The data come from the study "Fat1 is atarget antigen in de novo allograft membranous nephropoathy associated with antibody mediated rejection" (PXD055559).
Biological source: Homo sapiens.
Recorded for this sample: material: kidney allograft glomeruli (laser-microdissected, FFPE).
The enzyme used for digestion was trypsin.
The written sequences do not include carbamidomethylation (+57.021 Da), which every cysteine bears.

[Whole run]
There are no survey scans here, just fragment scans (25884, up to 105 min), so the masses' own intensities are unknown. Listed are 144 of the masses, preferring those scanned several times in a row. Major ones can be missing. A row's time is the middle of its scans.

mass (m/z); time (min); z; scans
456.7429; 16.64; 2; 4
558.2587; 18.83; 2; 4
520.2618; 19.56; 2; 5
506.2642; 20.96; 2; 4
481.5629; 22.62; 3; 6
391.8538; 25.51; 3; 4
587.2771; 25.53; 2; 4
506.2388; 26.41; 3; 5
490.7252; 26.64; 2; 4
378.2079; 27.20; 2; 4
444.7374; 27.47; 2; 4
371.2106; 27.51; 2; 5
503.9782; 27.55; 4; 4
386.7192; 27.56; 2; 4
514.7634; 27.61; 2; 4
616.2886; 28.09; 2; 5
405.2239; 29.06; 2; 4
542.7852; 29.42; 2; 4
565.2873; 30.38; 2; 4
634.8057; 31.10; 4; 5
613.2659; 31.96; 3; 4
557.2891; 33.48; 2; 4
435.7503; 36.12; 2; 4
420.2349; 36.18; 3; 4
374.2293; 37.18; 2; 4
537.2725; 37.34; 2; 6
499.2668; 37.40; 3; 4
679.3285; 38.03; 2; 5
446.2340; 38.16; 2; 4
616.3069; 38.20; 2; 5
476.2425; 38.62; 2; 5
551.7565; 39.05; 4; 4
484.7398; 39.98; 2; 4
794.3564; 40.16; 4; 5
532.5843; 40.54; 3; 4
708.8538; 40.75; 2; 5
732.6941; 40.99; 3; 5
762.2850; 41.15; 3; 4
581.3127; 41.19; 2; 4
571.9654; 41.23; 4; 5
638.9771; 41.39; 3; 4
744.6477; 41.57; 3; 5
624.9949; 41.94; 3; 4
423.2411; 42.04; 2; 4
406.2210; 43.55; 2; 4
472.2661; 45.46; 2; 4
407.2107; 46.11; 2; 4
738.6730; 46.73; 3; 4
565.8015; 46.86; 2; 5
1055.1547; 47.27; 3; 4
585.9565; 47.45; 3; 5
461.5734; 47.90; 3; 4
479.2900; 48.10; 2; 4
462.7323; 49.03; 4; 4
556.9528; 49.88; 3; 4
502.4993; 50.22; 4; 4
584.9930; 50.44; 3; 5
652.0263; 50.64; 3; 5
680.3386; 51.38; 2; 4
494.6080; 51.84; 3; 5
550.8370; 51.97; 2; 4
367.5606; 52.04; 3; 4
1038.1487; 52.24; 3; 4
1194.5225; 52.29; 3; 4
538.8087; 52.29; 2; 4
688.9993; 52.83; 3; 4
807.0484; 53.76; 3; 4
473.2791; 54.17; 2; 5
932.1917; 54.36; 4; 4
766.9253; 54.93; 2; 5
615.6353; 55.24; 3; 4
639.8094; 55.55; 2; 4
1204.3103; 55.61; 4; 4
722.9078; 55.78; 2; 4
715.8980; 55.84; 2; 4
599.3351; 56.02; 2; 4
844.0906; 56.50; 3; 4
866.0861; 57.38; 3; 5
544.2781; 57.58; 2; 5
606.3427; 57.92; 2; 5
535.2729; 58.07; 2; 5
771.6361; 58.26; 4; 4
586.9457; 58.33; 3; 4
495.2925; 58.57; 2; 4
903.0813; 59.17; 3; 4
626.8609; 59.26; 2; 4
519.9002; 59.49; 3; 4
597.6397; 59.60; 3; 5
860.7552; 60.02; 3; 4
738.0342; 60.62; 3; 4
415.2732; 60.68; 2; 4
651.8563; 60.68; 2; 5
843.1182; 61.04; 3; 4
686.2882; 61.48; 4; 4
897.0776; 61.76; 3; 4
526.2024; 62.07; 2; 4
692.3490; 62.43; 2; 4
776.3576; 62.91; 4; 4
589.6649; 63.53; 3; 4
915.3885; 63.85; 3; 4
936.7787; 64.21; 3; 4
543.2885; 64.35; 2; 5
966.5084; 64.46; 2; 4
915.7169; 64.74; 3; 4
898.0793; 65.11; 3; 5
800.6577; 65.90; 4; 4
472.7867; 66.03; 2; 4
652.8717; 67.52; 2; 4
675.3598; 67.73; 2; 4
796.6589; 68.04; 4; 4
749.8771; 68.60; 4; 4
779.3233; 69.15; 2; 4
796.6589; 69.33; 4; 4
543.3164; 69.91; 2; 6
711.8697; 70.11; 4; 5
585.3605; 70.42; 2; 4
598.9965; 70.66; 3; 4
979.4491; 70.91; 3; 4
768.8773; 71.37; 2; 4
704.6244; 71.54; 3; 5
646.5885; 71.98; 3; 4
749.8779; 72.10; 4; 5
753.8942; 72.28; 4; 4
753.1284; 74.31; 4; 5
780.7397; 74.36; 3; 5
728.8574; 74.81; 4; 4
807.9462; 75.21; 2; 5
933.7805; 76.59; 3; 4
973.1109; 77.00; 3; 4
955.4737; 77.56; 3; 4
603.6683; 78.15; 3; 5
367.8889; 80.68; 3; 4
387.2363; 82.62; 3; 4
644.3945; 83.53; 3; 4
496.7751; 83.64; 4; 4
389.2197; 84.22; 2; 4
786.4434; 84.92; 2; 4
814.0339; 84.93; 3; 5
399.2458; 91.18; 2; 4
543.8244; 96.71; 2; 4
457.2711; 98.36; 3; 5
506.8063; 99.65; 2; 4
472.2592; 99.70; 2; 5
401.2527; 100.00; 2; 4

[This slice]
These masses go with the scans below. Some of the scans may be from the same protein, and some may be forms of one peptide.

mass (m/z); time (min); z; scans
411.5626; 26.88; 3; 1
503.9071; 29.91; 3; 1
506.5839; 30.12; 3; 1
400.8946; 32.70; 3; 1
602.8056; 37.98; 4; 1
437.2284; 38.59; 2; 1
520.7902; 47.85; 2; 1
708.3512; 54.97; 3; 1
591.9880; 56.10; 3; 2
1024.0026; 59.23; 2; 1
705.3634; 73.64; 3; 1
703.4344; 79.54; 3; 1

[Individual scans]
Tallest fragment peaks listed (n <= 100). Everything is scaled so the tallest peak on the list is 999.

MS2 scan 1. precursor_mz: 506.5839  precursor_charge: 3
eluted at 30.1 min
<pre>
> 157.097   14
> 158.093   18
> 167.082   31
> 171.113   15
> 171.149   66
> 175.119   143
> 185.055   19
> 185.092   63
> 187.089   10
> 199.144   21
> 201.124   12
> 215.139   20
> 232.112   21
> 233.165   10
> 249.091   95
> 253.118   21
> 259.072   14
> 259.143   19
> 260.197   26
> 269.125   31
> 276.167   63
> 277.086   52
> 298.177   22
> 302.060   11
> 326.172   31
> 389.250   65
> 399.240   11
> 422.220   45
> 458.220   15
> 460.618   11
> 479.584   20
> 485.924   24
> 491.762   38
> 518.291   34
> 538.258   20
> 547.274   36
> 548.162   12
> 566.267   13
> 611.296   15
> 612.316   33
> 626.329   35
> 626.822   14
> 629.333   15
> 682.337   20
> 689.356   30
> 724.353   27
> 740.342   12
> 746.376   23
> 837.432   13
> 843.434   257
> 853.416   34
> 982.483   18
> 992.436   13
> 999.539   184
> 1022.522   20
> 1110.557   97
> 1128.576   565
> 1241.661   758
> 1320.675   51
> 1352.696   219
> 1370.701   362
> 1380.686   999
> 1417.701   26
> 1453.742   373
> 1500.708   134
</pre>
Proposed sequence: M[Oxidation]ELERPGGNEITR (prob. 99%)
From: Fibrinogen alpha chain (FGA, P02671)
Marked peaks:
- y1, 175.119
- y2, 276.167
- y3, 389.250
- y4, 518.291
- y6, 689.356
- y7, 746.376
- y8, 843.434
- y8²⁺, 422.220
- y9, 999.539
- y10, 1128.576
- y11, 1241.661
- y12, 1370.701
- b2, 277.086
- y1-NH3, 158.093
- y2-NH3, 259.143
- y9-NH3²⁺, 491.762
- y10-H2O, 1110.557
- y12-H2O, 1352.696
- b2-H2O, 259.072
- b3-CH4SO, 326.172
- a2, 249.091
- internal IT, 215.139

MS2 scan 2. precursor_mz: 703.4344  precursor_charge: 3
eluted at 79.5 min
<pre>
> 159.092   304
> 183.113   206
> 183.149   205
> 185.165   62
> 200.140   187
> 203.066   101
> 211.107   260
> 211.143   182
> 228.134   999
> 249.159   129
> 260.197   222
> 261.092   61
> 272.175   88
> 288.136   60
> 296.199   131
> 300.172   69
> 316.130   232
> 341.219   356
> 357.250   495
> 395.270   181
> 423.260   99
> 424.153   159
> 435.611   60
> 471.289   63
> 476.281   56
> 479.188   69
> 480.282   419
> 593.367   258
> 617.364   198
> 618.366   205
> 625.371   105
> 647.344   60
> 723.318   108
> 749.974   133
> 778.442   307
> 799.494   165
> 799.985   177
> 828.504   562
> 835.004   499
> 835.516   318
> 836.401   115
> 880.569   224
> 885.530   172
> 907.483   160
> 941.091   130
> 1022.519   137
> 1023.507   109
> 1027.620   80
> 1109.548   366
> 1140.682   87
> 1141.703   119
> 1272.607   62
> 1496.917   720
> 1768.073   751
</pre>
Proposed sequence: LNLVATPLFLK[Methyl]PGIPYPIK (prob. 35%)
From: Complement C5 (C5, P01031), if the peptide is right
Marked peaks:
- y2, 260.197
- y3, 357.250
- y5, 617.364
- y13, 1496.917
- y14²⁺, 799.494
- y15²⁺, 835.004
- y16, 1768.073
- y17²⁺, 941.091
- b2, 228.134
- b3, 341.219
- b2-NH3, 211.107
- b4-NH3, 423.260
- a2, 200.140
- internal PL-CO, 183.149
- internal PL, 211.143

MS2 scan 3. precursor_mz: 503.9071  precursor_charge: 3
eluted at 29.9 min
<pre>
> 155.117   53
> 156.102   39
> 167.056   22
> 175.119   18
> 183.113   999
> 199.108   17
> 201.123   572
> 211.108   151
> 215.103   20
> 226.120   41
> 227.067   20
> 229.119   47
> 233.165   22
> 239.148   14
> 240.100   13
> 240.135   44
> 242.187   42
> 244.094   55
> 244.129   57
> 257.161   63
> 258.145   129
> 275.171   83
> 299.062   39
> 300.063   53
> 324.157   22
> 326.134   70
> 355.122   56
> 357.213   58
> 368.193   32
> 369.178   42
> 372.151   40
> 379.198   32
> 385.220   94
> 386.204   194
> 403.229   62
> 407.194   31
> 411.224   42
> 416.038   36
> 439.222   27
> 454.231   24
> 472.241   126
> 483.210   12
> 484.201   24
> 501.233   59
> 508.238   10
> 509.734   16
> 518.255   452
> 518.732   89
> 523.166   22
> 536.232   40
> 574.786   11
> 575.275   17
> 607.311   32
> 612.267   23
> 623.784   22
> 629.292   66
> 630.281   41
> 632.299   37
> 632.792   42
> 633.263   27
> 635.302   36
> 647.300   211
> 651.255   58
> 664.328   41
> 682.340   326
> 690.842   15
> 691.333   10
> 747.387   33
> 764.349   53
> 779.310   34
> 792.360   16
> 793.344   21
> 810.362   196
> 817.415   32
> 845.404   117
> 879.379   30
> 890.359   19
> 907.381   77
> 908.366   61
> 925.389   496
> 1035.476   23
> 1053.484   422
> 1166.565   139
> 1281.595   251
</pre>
Proposed sequence: EVDLKDYEDQQK (prob. 99%)
From: Fibrinogen alpha chain (FGA, P02671)
Marked peaks:
- y2, 275.171
- y3, 403.229
- y4, 518.255
- y5, 647.300
- y5²⁺, 324.157
- y6, 810.362
- y7, 925.389
- y8, 1053.484
- y9, 1166.565
- y10, 1281.595
- y11²⁺, 690.842
- b2, 229.119
- y2-H2O, 257.161
- y2-NH3, 258.145
- y3-H2O, 385.220
- y3-NH3, 386.204
- y4-NH3, 501.233
- y5-H2O, 629.292
- y5-NH3, 630.281
- y6-H2O, 792.360
- y6-NH3, 793.344
- y7-H2O, 907.381
- y7-NH3, 908.366
- y8-H2O, 1035.476
- y8-NH3²⁺, 518.732
- y9-H2O²⁺, 574.786
- y9-NH3²⁺, 575.275
- y10-H2O²⁺, 632.299
- y10-NH3²⁺, 632.792
- b2-H2O, 211.108
- b3-H2O, 326.134
- b4-H2O, 439.222
- b6-H2O, 682.340
- b7-H2O, 845.404
- a2, 201.123
- internal VD, 215.103
- internal LK, 242.187
- internal DQ, 244.094
- internal KD, 244.129
- internal DLK, 357.213
- internal DQQ, 372.151
- internal KDY, 407.194
- internal DLKD, 472.241
- internal DYED, 523.166
- internal KDYE, 536.232

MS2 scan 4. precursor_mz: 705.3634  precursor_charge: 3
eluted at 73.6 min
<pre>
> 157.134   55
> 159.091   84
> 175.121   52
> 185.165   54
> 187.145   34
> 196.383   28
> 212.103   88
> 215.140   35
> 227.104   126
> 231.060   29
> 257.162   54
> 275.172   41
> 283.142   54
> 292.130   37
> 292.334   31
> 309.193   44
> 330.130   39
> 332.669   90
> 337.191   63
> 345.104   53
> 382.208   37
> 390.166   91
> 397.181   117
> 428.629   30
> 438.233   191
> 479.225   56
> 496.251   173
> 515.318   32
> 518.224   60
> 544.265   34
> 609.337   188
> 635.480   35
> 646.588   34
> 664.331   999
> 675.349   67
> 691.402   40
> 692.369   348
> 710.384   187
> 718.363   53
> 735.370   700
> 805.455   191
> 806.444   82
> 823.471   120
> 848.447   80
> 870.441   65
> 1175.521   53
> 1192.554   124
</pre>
Proposed sequence: NPNAVLTLVDDNLAPEYQK (prob. 99%)
From: Ras GTPase-activating-like protein IQGAP2 (IQGAP2, Q13576)
Marked peaks:
- y2, 275.172
- y3, 438.233
- y5, 664.331
- y5²⁺, 332.669
- y6, 735.370
- y7, 848.447
- y10, 1192.554
- b2, 212.103
- b4, 397.181
- b5, 496.251
- b6, 609.337
- b7, 710.384
- b8, 823.471
- y2-H2O, 257.162
- y10-NH3, 1175.521
- b5-NH3, 479.225
- b7-H2O, 692.369
- b8-H2O, 805.455
- b8-NH3, 806.444
- internal LT-CO, 187.145
- internal LT, 215.140
- internal PE, 227.104
- internal DD, 231.060
- internal PNA, 283.142
- internal YQ, 292.130
- internal VDD, 330.130
- internal DDN, 345.104
- internal PNAV, 382.208
- internal PEY, 390.166
- internal PEYQ, 518.224

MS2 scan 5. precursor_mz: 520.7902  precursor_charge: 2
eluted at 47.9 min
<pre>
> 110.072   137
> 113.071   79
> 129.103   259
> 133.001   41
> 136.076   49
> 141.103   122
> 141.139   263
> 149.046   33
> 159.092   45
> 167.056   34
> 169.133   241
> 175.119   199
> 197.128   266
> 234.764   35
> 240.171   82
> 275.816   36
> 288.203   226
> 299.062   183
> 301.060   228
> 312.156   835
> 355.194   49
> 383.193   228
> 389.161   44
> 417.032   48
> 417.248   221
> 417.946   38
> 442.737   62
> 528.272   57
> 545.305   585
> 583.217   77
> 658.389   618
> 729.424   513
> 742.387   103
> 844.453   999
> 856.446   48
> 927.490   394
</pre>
Proposed sequence: [Gln->pyro-Glu]-QSLALIEQR (prob. 95%)
From: Sodium channel protein type 9 subunit alpha (SCN9A, Q15858)
Marked peaks:
- y1, 175.119
- y4, 545.305
- y5, 658.389
- y6, 729.424
- b3, 312.156
- b4, 383.193

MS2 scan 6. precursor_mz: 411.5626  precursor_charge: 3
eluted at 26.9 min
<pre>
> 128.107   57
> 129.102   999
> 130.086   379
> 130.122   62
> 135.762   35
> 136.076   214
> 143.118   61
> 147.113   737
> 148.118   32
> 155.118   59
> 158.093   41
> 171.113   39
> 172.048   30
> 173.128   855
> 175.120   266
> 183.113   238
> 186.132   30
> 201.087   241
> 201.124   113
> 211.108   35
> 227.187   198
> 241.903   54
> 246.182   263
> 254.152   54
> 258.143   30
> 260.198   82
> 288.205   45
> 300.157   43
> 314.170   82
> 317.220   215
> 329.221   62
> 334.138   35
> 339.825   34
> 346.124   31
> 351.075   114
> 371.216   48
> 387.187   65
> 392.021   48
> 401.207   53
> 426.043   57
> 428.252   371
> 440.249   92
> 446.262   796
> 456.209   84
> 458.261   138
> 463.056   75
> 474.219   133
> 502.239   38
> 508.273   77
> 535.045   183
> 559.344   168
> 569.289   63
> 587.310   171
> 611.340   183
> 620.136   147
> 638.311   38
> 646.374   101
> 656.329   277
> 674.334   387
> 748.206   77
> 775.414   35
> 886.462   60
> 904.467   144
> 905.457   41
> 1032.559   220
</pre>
Proposed sequence: none found

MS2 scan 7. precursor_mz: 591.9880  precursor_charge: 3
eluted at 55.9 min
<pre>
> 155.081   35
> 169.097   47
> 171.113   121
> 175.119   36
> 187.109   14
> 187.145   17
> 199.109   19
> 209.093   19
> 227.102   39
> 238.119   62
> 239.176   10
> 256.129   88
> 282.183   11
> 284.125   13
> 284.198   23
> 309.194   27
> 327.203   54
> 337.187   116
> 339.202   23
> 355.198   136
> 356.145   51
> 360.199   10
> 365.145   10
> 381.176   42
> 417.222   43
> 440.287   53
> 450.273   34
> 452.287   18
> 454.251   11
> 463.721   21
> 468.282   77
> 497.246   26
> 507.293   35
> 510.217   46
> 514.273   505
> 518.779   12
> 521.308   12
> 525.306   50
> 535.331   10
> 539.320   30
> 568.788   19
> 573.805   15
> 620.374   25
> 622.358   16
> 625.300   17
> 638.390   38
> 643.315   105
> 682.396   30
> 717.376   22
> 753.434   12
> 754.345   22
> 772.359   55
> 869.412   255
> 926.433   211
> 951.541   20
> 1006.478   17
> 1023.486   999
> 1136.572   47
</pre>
Proposed sequence: VAIPASVLPGPEEPGGQR (prob. 99%)
From: Nestin (NES, P48681)
Marked peaks:
- y1, 175.119
- y3, 360.199
- y4, 417.222
- y5, 514.273
- y6, 643.315
- y7, 772.359
- y8, 869.412
- y9, 926.433
- y9²⁺, 463.721
- y10, 1023.486
- y11, 1136.572
- y11²⁺, 568.788
- b2, 171.113
- b3, 284.198
- b5, 452.287
- b6, 539.320
- b7, 638.390
- y5-NH3, 497.246
- y6-H2O, 625.300
- y7-H2O, 754.345
- b6-H2O, 521.308
- b7-H2O, 620.374
- internal PG, 155.081
- internal PA, 169.097
- internal SV, 187.109
- internal PE-CO, 199.109
- internal PE-H2O, 209.093
- internal PE, 227.102
- internal PAS-H2O, 238.119
- internal PAS, 256.129
- internal AIP, 282.183
- internal GPE, 284.125
- internal PASV, 355.198
- internal PEE, 356.145
- internal PGPE, 381.176
- internal PASVL, 468.282
- internal PGPEE, 510.217

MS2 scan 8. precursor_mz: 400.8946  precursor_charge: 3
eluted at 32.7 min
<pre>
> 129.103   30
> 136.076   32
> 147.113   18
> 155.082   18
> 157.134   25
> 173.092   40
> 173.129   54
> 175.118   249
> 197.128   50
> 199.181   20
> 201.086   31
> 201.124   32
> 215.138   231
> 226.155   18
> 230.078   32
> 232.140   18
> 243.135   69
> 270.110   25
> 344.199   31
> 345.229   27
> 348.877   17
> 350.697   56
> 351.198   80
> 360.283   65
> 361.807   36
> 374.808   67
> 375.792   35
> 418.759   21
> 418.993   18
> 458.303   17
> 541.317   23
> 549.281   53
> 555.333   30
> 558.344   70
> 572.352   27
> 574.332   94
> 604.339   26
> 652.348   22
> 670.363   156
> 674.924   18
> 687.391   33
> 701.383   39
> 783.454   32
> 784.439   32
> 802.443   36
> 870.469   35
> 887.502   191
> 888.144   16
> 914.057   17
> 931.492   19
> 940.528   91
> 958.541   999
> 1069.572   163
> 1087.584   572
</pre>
Proposed sequence: LEASIENLRR (prob. 99%)
From: Ras GTPase-activating-like protein IQGAP2 (IQGAP2, Q13576)
Marked peaks:
- y1, 175.118
- y4, 558.344
- y5, 687.391
- y5²⁺, 344.199
- y7, 887.502
- y8, 958.541
- y9, 1087.584
- b2, 243.135
- b8, 870.469
- y4-NH3, 541.317
- y5-NH3, 670.363
- y6-NH3, 783.454
- y8-H2O, 940.528
- y9-H2O, 1069.572
- a2, 215.138
- internal EA-CO, 173.092
- internal SI-CO, 173.129
- internal EA, 201.086
- internal SI, 201.124

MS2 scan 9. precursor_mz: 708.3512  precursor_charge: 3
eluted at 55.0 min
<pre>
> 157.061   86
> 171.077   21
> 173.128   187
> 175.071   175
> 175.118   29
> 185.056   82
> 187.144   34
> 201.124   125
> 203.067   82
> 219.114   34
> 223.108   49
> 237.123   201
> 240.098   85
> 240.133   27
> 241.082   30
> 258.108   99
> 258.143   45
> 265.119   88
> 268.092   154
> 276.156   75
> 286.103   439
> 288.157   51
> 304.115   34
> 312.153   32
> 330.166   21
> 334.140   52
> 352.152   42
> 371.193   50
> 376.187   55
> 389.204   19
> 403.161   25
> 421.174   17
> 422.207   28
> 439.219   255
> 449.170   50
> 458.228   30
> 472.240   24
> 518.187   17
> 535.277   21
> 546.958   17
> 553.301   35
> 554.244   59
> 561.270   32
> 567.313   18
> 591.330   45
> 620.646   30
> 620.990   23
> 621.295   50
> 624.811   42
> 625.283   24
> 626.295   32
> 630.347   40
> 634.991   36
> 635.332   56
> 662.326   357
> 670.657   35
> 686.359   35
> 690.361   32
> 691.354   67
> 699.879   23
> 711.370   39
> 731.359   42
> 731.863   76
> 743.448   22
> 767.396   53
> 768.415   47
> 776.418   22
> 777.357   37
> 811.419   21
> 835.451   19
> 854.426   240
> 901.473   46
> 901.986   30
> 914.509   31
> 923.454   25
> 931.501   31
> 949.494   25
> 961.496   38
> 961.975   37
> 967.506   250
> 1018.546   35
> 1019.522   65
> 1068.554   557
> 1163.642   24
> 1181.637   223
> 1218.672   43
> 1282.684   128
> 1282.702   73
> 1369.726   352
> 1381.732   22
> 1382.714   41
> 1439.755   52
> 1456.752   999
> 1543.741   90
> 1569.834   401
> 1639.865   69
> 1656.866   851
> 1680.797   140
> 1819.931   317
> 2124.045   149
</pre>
Proposed sequence: DSTYSLSSTLTLSK[Methyl]ADYEK (prob. 90%)
From: Immunoglobulin kappa light chain (P0DOX7) (or a close relative)
Marked peaks:
- y2, 276.156
- y3, 439.219
- y4, 554.244
- y5, 625.283
- y6, 767.396
- y7, 854.426
- y8, 967.506
- y9, 1068.554
- y10, 1181.637
- y10²⁺, 591.330
- y11, 1282.684
- y12, 1369.726
- y13, 1456.752
- y14, 1569.834
- y15, 1656.866
- y16, 1819.931
- b2, 203.067
- b3, 304.115
- y2-H2O, 258.143
- y8-H2O, 949.494
- y10-H2O, 1163.642
- y14-H2O²⁺, 776.418
- y15-NH3, 1639.865
- y16-H2O²⁺, 901.473
- b2-H2O, 185.056
- b3-H2O, 286.103
- b4-H2O, 449.170
- a2, 175.071
- internal SL-CO, 173.128
- internal SL, 201.124
- internal TY-CO, 237.123
- internal TY, 265.119
- internal SLS, 288.157
- internal STY-H2O, 334.140
- internal STY, 352.152
- internal LSST, 389.204

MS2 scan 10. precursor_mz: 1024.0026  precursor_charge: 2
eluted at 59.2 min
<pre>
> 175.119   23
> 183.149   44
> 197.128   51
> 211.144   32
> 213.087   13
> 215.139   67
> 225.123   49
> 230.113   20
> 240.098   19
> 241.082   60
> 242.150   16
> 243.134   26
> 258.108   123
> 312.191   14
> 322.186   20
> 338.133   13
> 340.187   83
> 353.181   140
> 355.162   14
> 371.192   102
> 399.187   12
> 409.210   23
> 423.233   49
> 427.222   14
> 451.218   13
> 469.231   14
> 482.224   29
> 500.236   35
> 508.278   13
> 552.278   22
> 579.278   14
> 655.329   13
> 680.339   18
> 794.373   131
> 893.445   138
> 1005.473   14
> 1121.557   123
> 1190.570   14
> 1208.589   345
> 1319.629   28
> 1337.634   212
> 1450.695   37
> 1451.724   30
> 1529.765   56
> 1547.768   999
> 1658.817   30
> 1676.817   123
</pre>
Proposed sequence: EIQEPLESVEVNQETFR (prob. 99%)
From: Nestin (NES, P48681)
Marked peaks:
- y1, 175.119
- y2, 322.186
- y3, 423.233
- y4, 552.278
- y5, 680.339
- y6, 794.373
- y7, 893.445
- y9, 1121.557
- y10, 1208.589
- y11, 1337.634
- y13, 1547.768
- y14, 1676.817
- b2, 243.134
- b3, 371.192
- b4, 500.236
- y8-NH3, 1005.473
- y10-H2O, 1190.570
- y11-H2O, 1319.629
- y13-H2O, 1529.765
- y14-H2O, 1658.817
- b2-H2O, 225.123
- b3-H2O, 353.181
- b4-H2O, 482.224
- b5-H2O, 579.278
- a2, 215.139
- internal PL-CO, 183.149
- internal PL, 211.144
- internal QE-CO, 230.113
- internal QE-H2O, 240.098
- internal IQ, 242.150
- internal QE, 258.108
- internal EPL, 340.187
- internal QEP, 355.162
- internal EPLE, 469.231
- internal PLESVE, 655.329

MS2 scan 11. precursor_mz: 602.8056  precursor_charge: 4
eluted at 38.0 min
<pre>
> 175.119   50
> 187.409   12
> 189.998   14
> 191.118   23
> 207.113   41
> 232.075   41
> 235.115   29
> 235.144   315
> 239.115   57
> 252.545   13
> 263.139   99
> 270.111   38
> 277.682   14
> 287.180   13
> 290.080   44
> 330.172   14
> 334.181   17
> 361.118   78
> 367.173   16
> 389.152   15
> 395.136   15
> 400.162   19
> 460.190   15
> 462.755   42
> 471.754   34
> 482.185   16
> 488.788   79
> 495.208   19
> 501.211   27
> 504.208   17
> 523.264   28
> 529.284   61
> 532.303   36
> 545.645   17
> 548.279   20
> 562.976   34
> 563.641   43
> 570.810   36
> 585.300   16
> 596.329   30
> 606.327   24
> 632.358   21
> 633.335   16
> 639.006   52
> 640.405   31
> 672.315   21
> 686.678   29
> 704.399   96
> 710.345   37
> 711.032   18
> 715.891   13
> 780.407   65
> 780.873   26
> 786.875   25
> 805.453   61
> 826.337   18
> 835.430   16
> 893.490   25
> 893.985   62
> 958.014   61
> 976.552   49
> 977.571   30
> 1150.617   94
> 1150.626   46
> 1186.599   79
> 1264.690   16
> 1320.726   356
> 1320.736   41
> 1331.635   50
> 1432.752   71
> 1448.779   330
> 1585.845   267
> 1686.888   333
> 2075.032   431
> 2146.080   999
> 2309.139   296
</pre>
Proposed sequence: VYACEVTHQGLSSPVTK[Dimethyl]SFNR (prob. 85%)
From: Immunoglobulin kappa light chain (P0DOX7) (or a close relative)
Marked peaks:
- y1, 175.119
- y4, 523.264
- y8, 976.552
- y8²⁺, 488.788
- y9²⁺, 532.303
- y10, 1150.626
- y11²⁺, 632.358
- y12, 1320.726
- y13, 1448.779
- y14, 1585.845
- y14³⁺, 529.284
- y15, 1686.888
- y15³⁺, 562.976
- y16²⁺, 893.490
- y17²⁺, 958.014
- y17³⁺, 639.006
- y18, 2075.032
- y19, 2146.080
- y20, 2309.139
- b2, 263.139
- b3, 334.181
- y13-H2O²⁺, 715.891
- y15-NH3²⁺, 835.430
- a2, 235.144
- internal AC, 232.075
- internal TH, 239.115
- internal CE, 290.080
- internal ACE, 361.118
- internal THQ, 367.173
- internal CEV, 389.152
- internal YAC, 395.136
- internal ACEV, 460.190

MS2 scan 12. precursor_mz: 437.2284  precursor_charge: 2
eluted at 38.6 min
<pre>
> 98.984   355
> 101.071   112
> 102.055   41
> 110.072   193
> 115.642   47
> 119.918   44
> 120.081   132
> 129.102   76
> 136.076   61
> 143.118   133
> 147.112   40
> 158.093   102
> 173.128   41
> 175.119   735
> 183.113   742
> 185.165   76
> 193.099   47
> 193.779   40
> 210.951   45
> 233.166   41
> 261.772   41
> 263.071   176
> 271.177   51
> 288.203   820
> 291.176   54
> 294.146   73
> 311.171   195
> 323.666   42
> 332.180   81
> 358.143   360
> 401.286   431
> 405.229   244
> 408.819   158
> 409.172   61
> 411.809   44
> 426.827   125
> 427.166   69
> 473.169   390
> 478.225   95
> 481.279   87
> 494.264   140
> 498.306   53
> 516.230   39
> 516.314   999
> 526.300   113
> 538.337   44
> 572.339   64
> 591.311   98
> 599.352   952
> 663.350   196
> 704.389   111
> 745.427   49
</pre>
Proposed sequence: MEPDIIR (prob. 75%)
From: Aftiphilin (AFTPH, Q6ULP2), if the peptide is right
Marked peaks:
- y1, 175.119
- y2, 288.203
- y3, 401.286
- y4, 516.314
- b3, 358.143
- b4, 473.169
- y1-NH3, 158.093
- y2-NH3, 271.177
- y4-H2O, 498.306
- E immonium, 102.055

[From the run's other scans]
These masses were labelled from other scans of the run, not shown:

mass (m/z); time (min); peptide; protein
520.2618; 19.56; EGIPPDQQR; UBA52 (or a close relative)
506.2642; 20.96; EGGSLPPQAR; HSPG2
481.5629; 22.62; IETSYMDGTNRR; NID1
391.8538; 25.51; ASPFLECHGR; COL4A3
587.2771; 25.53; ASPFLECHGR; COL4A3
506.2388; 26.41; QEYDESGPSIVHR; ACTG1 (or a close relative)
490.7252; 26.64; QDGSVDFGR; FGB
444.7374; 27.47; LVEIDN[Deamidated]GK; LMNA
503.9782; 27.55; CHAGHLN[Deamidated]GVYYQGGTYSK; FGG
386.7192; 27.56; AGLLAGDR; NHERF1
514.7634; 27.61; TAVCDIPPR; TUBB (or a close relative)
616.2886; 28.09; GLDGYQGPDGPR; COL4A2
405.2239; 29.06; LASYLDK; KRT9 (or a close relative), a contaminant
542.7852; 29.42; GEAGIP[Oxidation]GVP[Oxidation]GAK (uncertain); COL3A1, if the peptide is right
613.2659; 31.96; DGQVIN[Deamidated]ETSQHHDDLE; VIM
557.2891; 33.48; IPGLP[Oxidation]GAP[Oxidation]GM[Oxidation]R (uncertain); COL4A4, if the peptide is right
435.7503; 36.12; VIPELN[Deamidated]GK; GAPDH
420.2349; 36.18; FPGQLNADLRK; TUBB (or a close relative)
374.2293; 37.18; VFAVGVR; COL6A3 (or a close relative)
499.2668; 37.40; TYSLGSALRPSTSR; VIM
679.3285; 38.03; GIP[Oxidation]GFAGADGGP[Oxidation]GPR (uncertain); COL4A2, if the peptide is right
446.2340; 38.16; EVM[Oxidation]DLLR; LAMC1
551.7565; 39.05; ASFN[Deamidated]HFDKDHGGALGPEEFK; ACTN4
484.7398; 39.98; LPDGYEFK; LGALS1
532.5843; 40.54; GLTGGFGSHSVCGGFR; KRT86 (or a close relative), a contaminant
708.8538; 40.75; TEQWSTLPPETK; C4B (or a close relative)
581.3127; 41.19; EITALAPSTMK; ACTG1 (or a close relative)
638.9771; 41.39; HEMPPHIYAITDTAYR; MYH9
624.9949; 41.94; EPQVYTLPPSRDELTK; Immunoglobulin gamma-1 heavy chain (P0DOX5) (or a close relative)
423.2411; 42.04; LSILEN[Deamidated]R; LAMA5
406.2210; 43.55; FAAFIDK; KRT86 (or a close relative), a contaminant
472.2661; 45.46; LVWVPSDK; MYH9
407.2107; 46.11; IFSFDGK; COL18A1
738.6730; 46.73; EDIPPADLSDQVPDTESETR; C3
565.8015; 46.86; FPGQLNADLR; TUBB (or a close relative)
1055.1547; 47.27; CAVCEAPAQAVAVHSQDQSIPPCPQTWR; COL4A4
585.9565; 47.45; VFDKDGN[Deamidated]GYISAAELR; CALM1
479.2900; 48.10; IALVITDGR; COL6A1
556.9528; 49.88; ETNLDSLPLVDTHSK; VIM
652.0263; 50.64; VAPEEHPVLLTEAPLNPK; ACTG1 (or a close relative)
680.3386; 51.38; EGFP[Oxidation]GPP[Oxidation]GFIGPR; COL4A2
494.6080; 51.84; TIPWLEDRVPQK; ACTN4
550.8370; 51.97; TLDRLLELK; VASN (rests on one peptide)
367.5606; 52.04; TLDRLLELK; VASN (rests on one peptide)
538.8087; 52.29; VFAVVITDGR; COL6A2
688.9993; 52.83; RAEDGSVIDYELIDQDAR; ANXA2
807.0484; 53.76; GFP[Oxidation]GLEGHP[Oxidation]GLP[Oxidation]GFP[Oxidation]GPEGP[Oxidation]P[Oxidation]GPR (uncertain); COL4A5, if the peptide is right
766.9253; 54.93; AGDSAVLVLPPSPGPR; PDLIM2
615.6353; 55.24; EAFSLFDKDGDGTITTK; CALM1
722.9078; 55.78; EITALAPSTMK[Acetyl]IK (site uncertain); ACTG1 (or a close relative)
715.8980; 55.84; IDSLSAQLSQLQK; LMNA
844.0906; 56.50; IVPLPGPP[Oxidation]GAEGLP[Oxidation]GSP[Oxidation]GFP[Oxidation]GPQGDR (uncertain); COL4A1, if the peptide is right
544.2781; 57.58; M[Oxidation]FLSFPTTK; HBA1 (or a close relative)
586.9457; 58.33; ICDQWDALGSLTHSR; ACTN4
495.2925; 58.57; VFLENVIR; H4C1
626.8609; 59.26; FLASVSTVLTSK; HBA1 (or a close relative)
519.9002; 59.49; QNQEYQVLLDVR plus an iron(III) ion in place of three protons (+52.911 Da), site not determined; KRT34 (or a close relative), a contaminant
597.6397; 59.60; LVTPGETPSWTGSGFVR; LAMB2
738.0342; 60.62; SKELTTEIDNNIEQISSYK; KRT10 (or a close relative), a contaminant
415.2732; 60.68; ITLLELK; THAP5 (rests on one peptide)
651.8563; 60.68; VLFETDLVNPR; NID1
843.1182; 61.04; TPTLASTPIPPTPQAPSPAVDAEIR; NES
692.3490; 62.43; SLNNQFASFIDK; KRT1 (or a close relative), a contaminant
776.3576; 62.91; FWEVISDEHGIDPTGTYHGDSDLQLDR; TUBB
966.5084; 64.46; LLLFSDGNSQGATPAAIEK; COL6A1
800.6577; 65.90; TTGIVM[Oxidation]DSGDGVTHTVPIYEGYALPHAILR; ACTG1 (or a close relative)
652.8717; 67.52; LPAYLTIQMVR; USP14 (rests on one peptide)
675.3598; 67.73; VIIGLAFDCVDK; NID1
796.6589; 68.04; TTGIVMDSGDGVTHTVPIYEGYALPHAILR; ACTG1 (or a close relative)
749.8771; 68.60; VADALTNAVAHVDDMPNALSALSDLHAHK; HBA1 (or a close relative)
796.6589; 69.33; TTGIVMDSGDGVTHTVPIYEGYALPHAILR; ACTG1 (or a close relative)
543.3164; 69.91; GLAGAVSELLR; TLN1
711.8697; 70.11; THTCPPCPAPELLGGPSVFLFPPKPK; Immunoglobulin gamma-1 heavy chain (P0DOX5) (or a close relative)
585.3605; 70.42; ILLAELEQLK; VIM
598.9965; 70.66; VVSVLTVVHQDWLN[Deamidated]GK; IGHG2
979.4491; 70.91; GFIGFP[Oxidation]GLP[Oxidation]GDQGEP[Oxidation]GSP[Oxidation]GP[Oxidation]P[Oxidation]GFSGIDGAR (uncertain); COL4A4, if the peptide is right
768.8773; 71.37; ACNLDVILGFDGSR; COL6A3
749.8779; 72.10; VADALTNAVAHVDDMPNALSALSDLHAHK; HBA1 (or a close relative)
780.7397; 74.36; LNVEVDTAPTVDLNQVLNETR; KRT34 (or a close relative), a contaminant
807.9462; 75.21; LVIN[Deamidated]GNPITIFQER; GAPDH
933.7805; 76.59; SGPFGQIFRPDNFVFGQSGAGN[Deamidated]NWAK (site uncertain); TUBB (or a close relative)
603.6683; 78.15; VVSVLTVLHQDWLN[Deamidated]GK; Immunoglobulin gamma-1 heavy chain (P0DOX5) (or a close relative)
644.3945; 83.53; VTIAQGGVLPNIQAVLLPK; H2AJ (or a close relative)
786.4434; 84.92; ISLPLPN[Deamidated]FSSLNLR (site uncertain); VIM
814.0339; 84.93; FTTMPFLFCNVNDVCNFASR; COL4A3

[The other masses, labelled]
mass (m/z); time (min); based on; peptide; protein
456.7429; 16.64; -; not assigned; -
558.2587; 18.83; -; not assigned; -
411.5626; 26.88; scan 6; not assigned; -
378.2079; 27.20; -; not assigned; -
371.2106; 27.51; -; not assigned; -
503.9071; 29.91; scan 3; EVDLKDYEDQQK; FGA
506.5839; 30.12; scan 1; M[Oxidation]ELERPGGNEITR; FGA
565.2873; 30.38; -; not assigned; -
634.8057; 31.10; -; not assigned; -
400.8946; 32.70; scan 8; LEASIENLRR; IQGAP2
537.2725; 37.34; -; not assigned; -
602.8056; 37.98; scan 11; VYACEVTHQGLSSPVTK[Dimethyl]SFNR; Immunoglobulin kappa light chain (P0DOX7) (or a close relative)
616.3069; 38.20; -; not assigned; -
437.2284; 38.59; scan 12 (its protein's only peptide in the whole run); MEPDIIR (uncertain); AFTPH, if the peptide is right (rests on one peptide)
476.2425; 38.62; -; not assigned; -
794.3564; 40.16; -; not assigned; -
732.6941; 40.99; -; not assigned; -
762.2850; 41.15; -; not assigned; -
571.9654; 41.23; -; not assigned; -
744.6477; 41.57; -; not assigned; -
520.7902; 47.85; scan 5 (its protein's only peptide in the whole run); [Gln->pyro-Glu]-QSLALIEQR; SCN9A (rests on one peptide)
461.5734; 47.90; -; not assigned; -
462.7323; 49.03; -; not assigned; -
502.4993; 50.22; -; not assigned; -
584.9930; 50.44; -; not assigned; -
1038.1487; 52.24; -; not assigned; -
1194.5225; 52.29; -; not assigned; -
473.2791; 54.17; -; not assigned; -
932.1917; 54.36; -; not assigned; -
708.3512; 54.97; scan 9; DSTYSLSSTLTLSK[Methyl]ADYEK; Immunoglobulin kappa light chain (P0DOX7) (or a close relative)
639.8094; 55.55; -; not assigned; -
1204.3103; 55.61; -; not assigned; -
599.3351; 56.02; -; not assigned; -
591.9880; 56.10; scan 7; VAIPASVLPGPEEPGGQR; NES
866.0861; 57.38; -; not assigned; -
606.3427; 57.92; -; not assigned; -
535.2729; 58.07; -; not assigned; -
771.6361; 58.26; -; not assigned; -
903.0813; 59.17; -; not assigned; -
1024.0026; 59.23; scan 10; EIQEPLESVEVNQETFR; NES
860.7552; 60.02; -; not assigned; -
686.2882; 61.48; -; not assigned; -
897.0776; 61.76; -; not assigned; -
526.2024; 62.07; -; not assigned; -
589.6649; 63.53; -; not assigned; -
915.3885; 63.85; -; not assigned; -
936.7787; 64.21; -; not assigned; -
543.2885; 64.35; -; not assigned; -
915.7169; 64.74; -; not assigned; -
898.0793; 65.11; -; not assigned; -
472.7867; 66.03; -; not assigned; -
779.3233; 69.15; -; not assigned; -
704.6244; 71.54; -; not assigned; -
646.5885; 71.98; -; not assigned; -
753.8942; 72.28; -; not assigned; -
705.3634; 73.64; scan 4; NPNAVLTLVDDNLAPEYQK; IQGAP2
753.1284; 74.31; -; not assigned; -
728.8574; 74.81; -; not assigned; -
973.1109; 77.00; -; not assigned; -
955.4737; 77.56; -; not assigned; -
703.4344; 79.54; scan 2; LNLVATPLFLK[Methyl]PGIPYPIK (only a guess); C5, if the peptide is right
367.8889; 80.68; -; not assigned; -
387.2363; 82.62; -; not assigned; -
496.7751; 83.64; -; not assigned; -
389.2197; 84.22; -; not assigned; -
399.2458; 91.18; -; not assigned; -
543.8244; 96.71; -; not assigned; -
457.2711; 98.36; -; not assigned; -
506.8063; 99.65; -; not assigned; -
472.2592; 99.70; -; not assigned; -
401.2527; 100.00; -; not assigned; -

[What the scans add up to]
- Scans 1 and 3: 2 peptides of Fibrinogen alpha chain (FGA, P02671). These scans cover residues 191-202 and 259-271 of its 866 residues.
- Scans 4 and 8: 2 peptides of Ras GTPase-activating-like protein IQGAP2 (IQGAP2, Q13576). These scans cover residues 239-257 and 1044-1053 of its 1575 residues.
- Scans 7 and 10: 2 peptides of Nestin (NES, P48681). These scans cover residues 434-451 and 866-882 of its 1621 residues.
- Scans 9 and 11: 2 peptides of Immunoglobulin kappa light chain (P0DOX7). These scans cover residues 170-188 and 191-211 of its 214 residues. Each could also come from a close relative.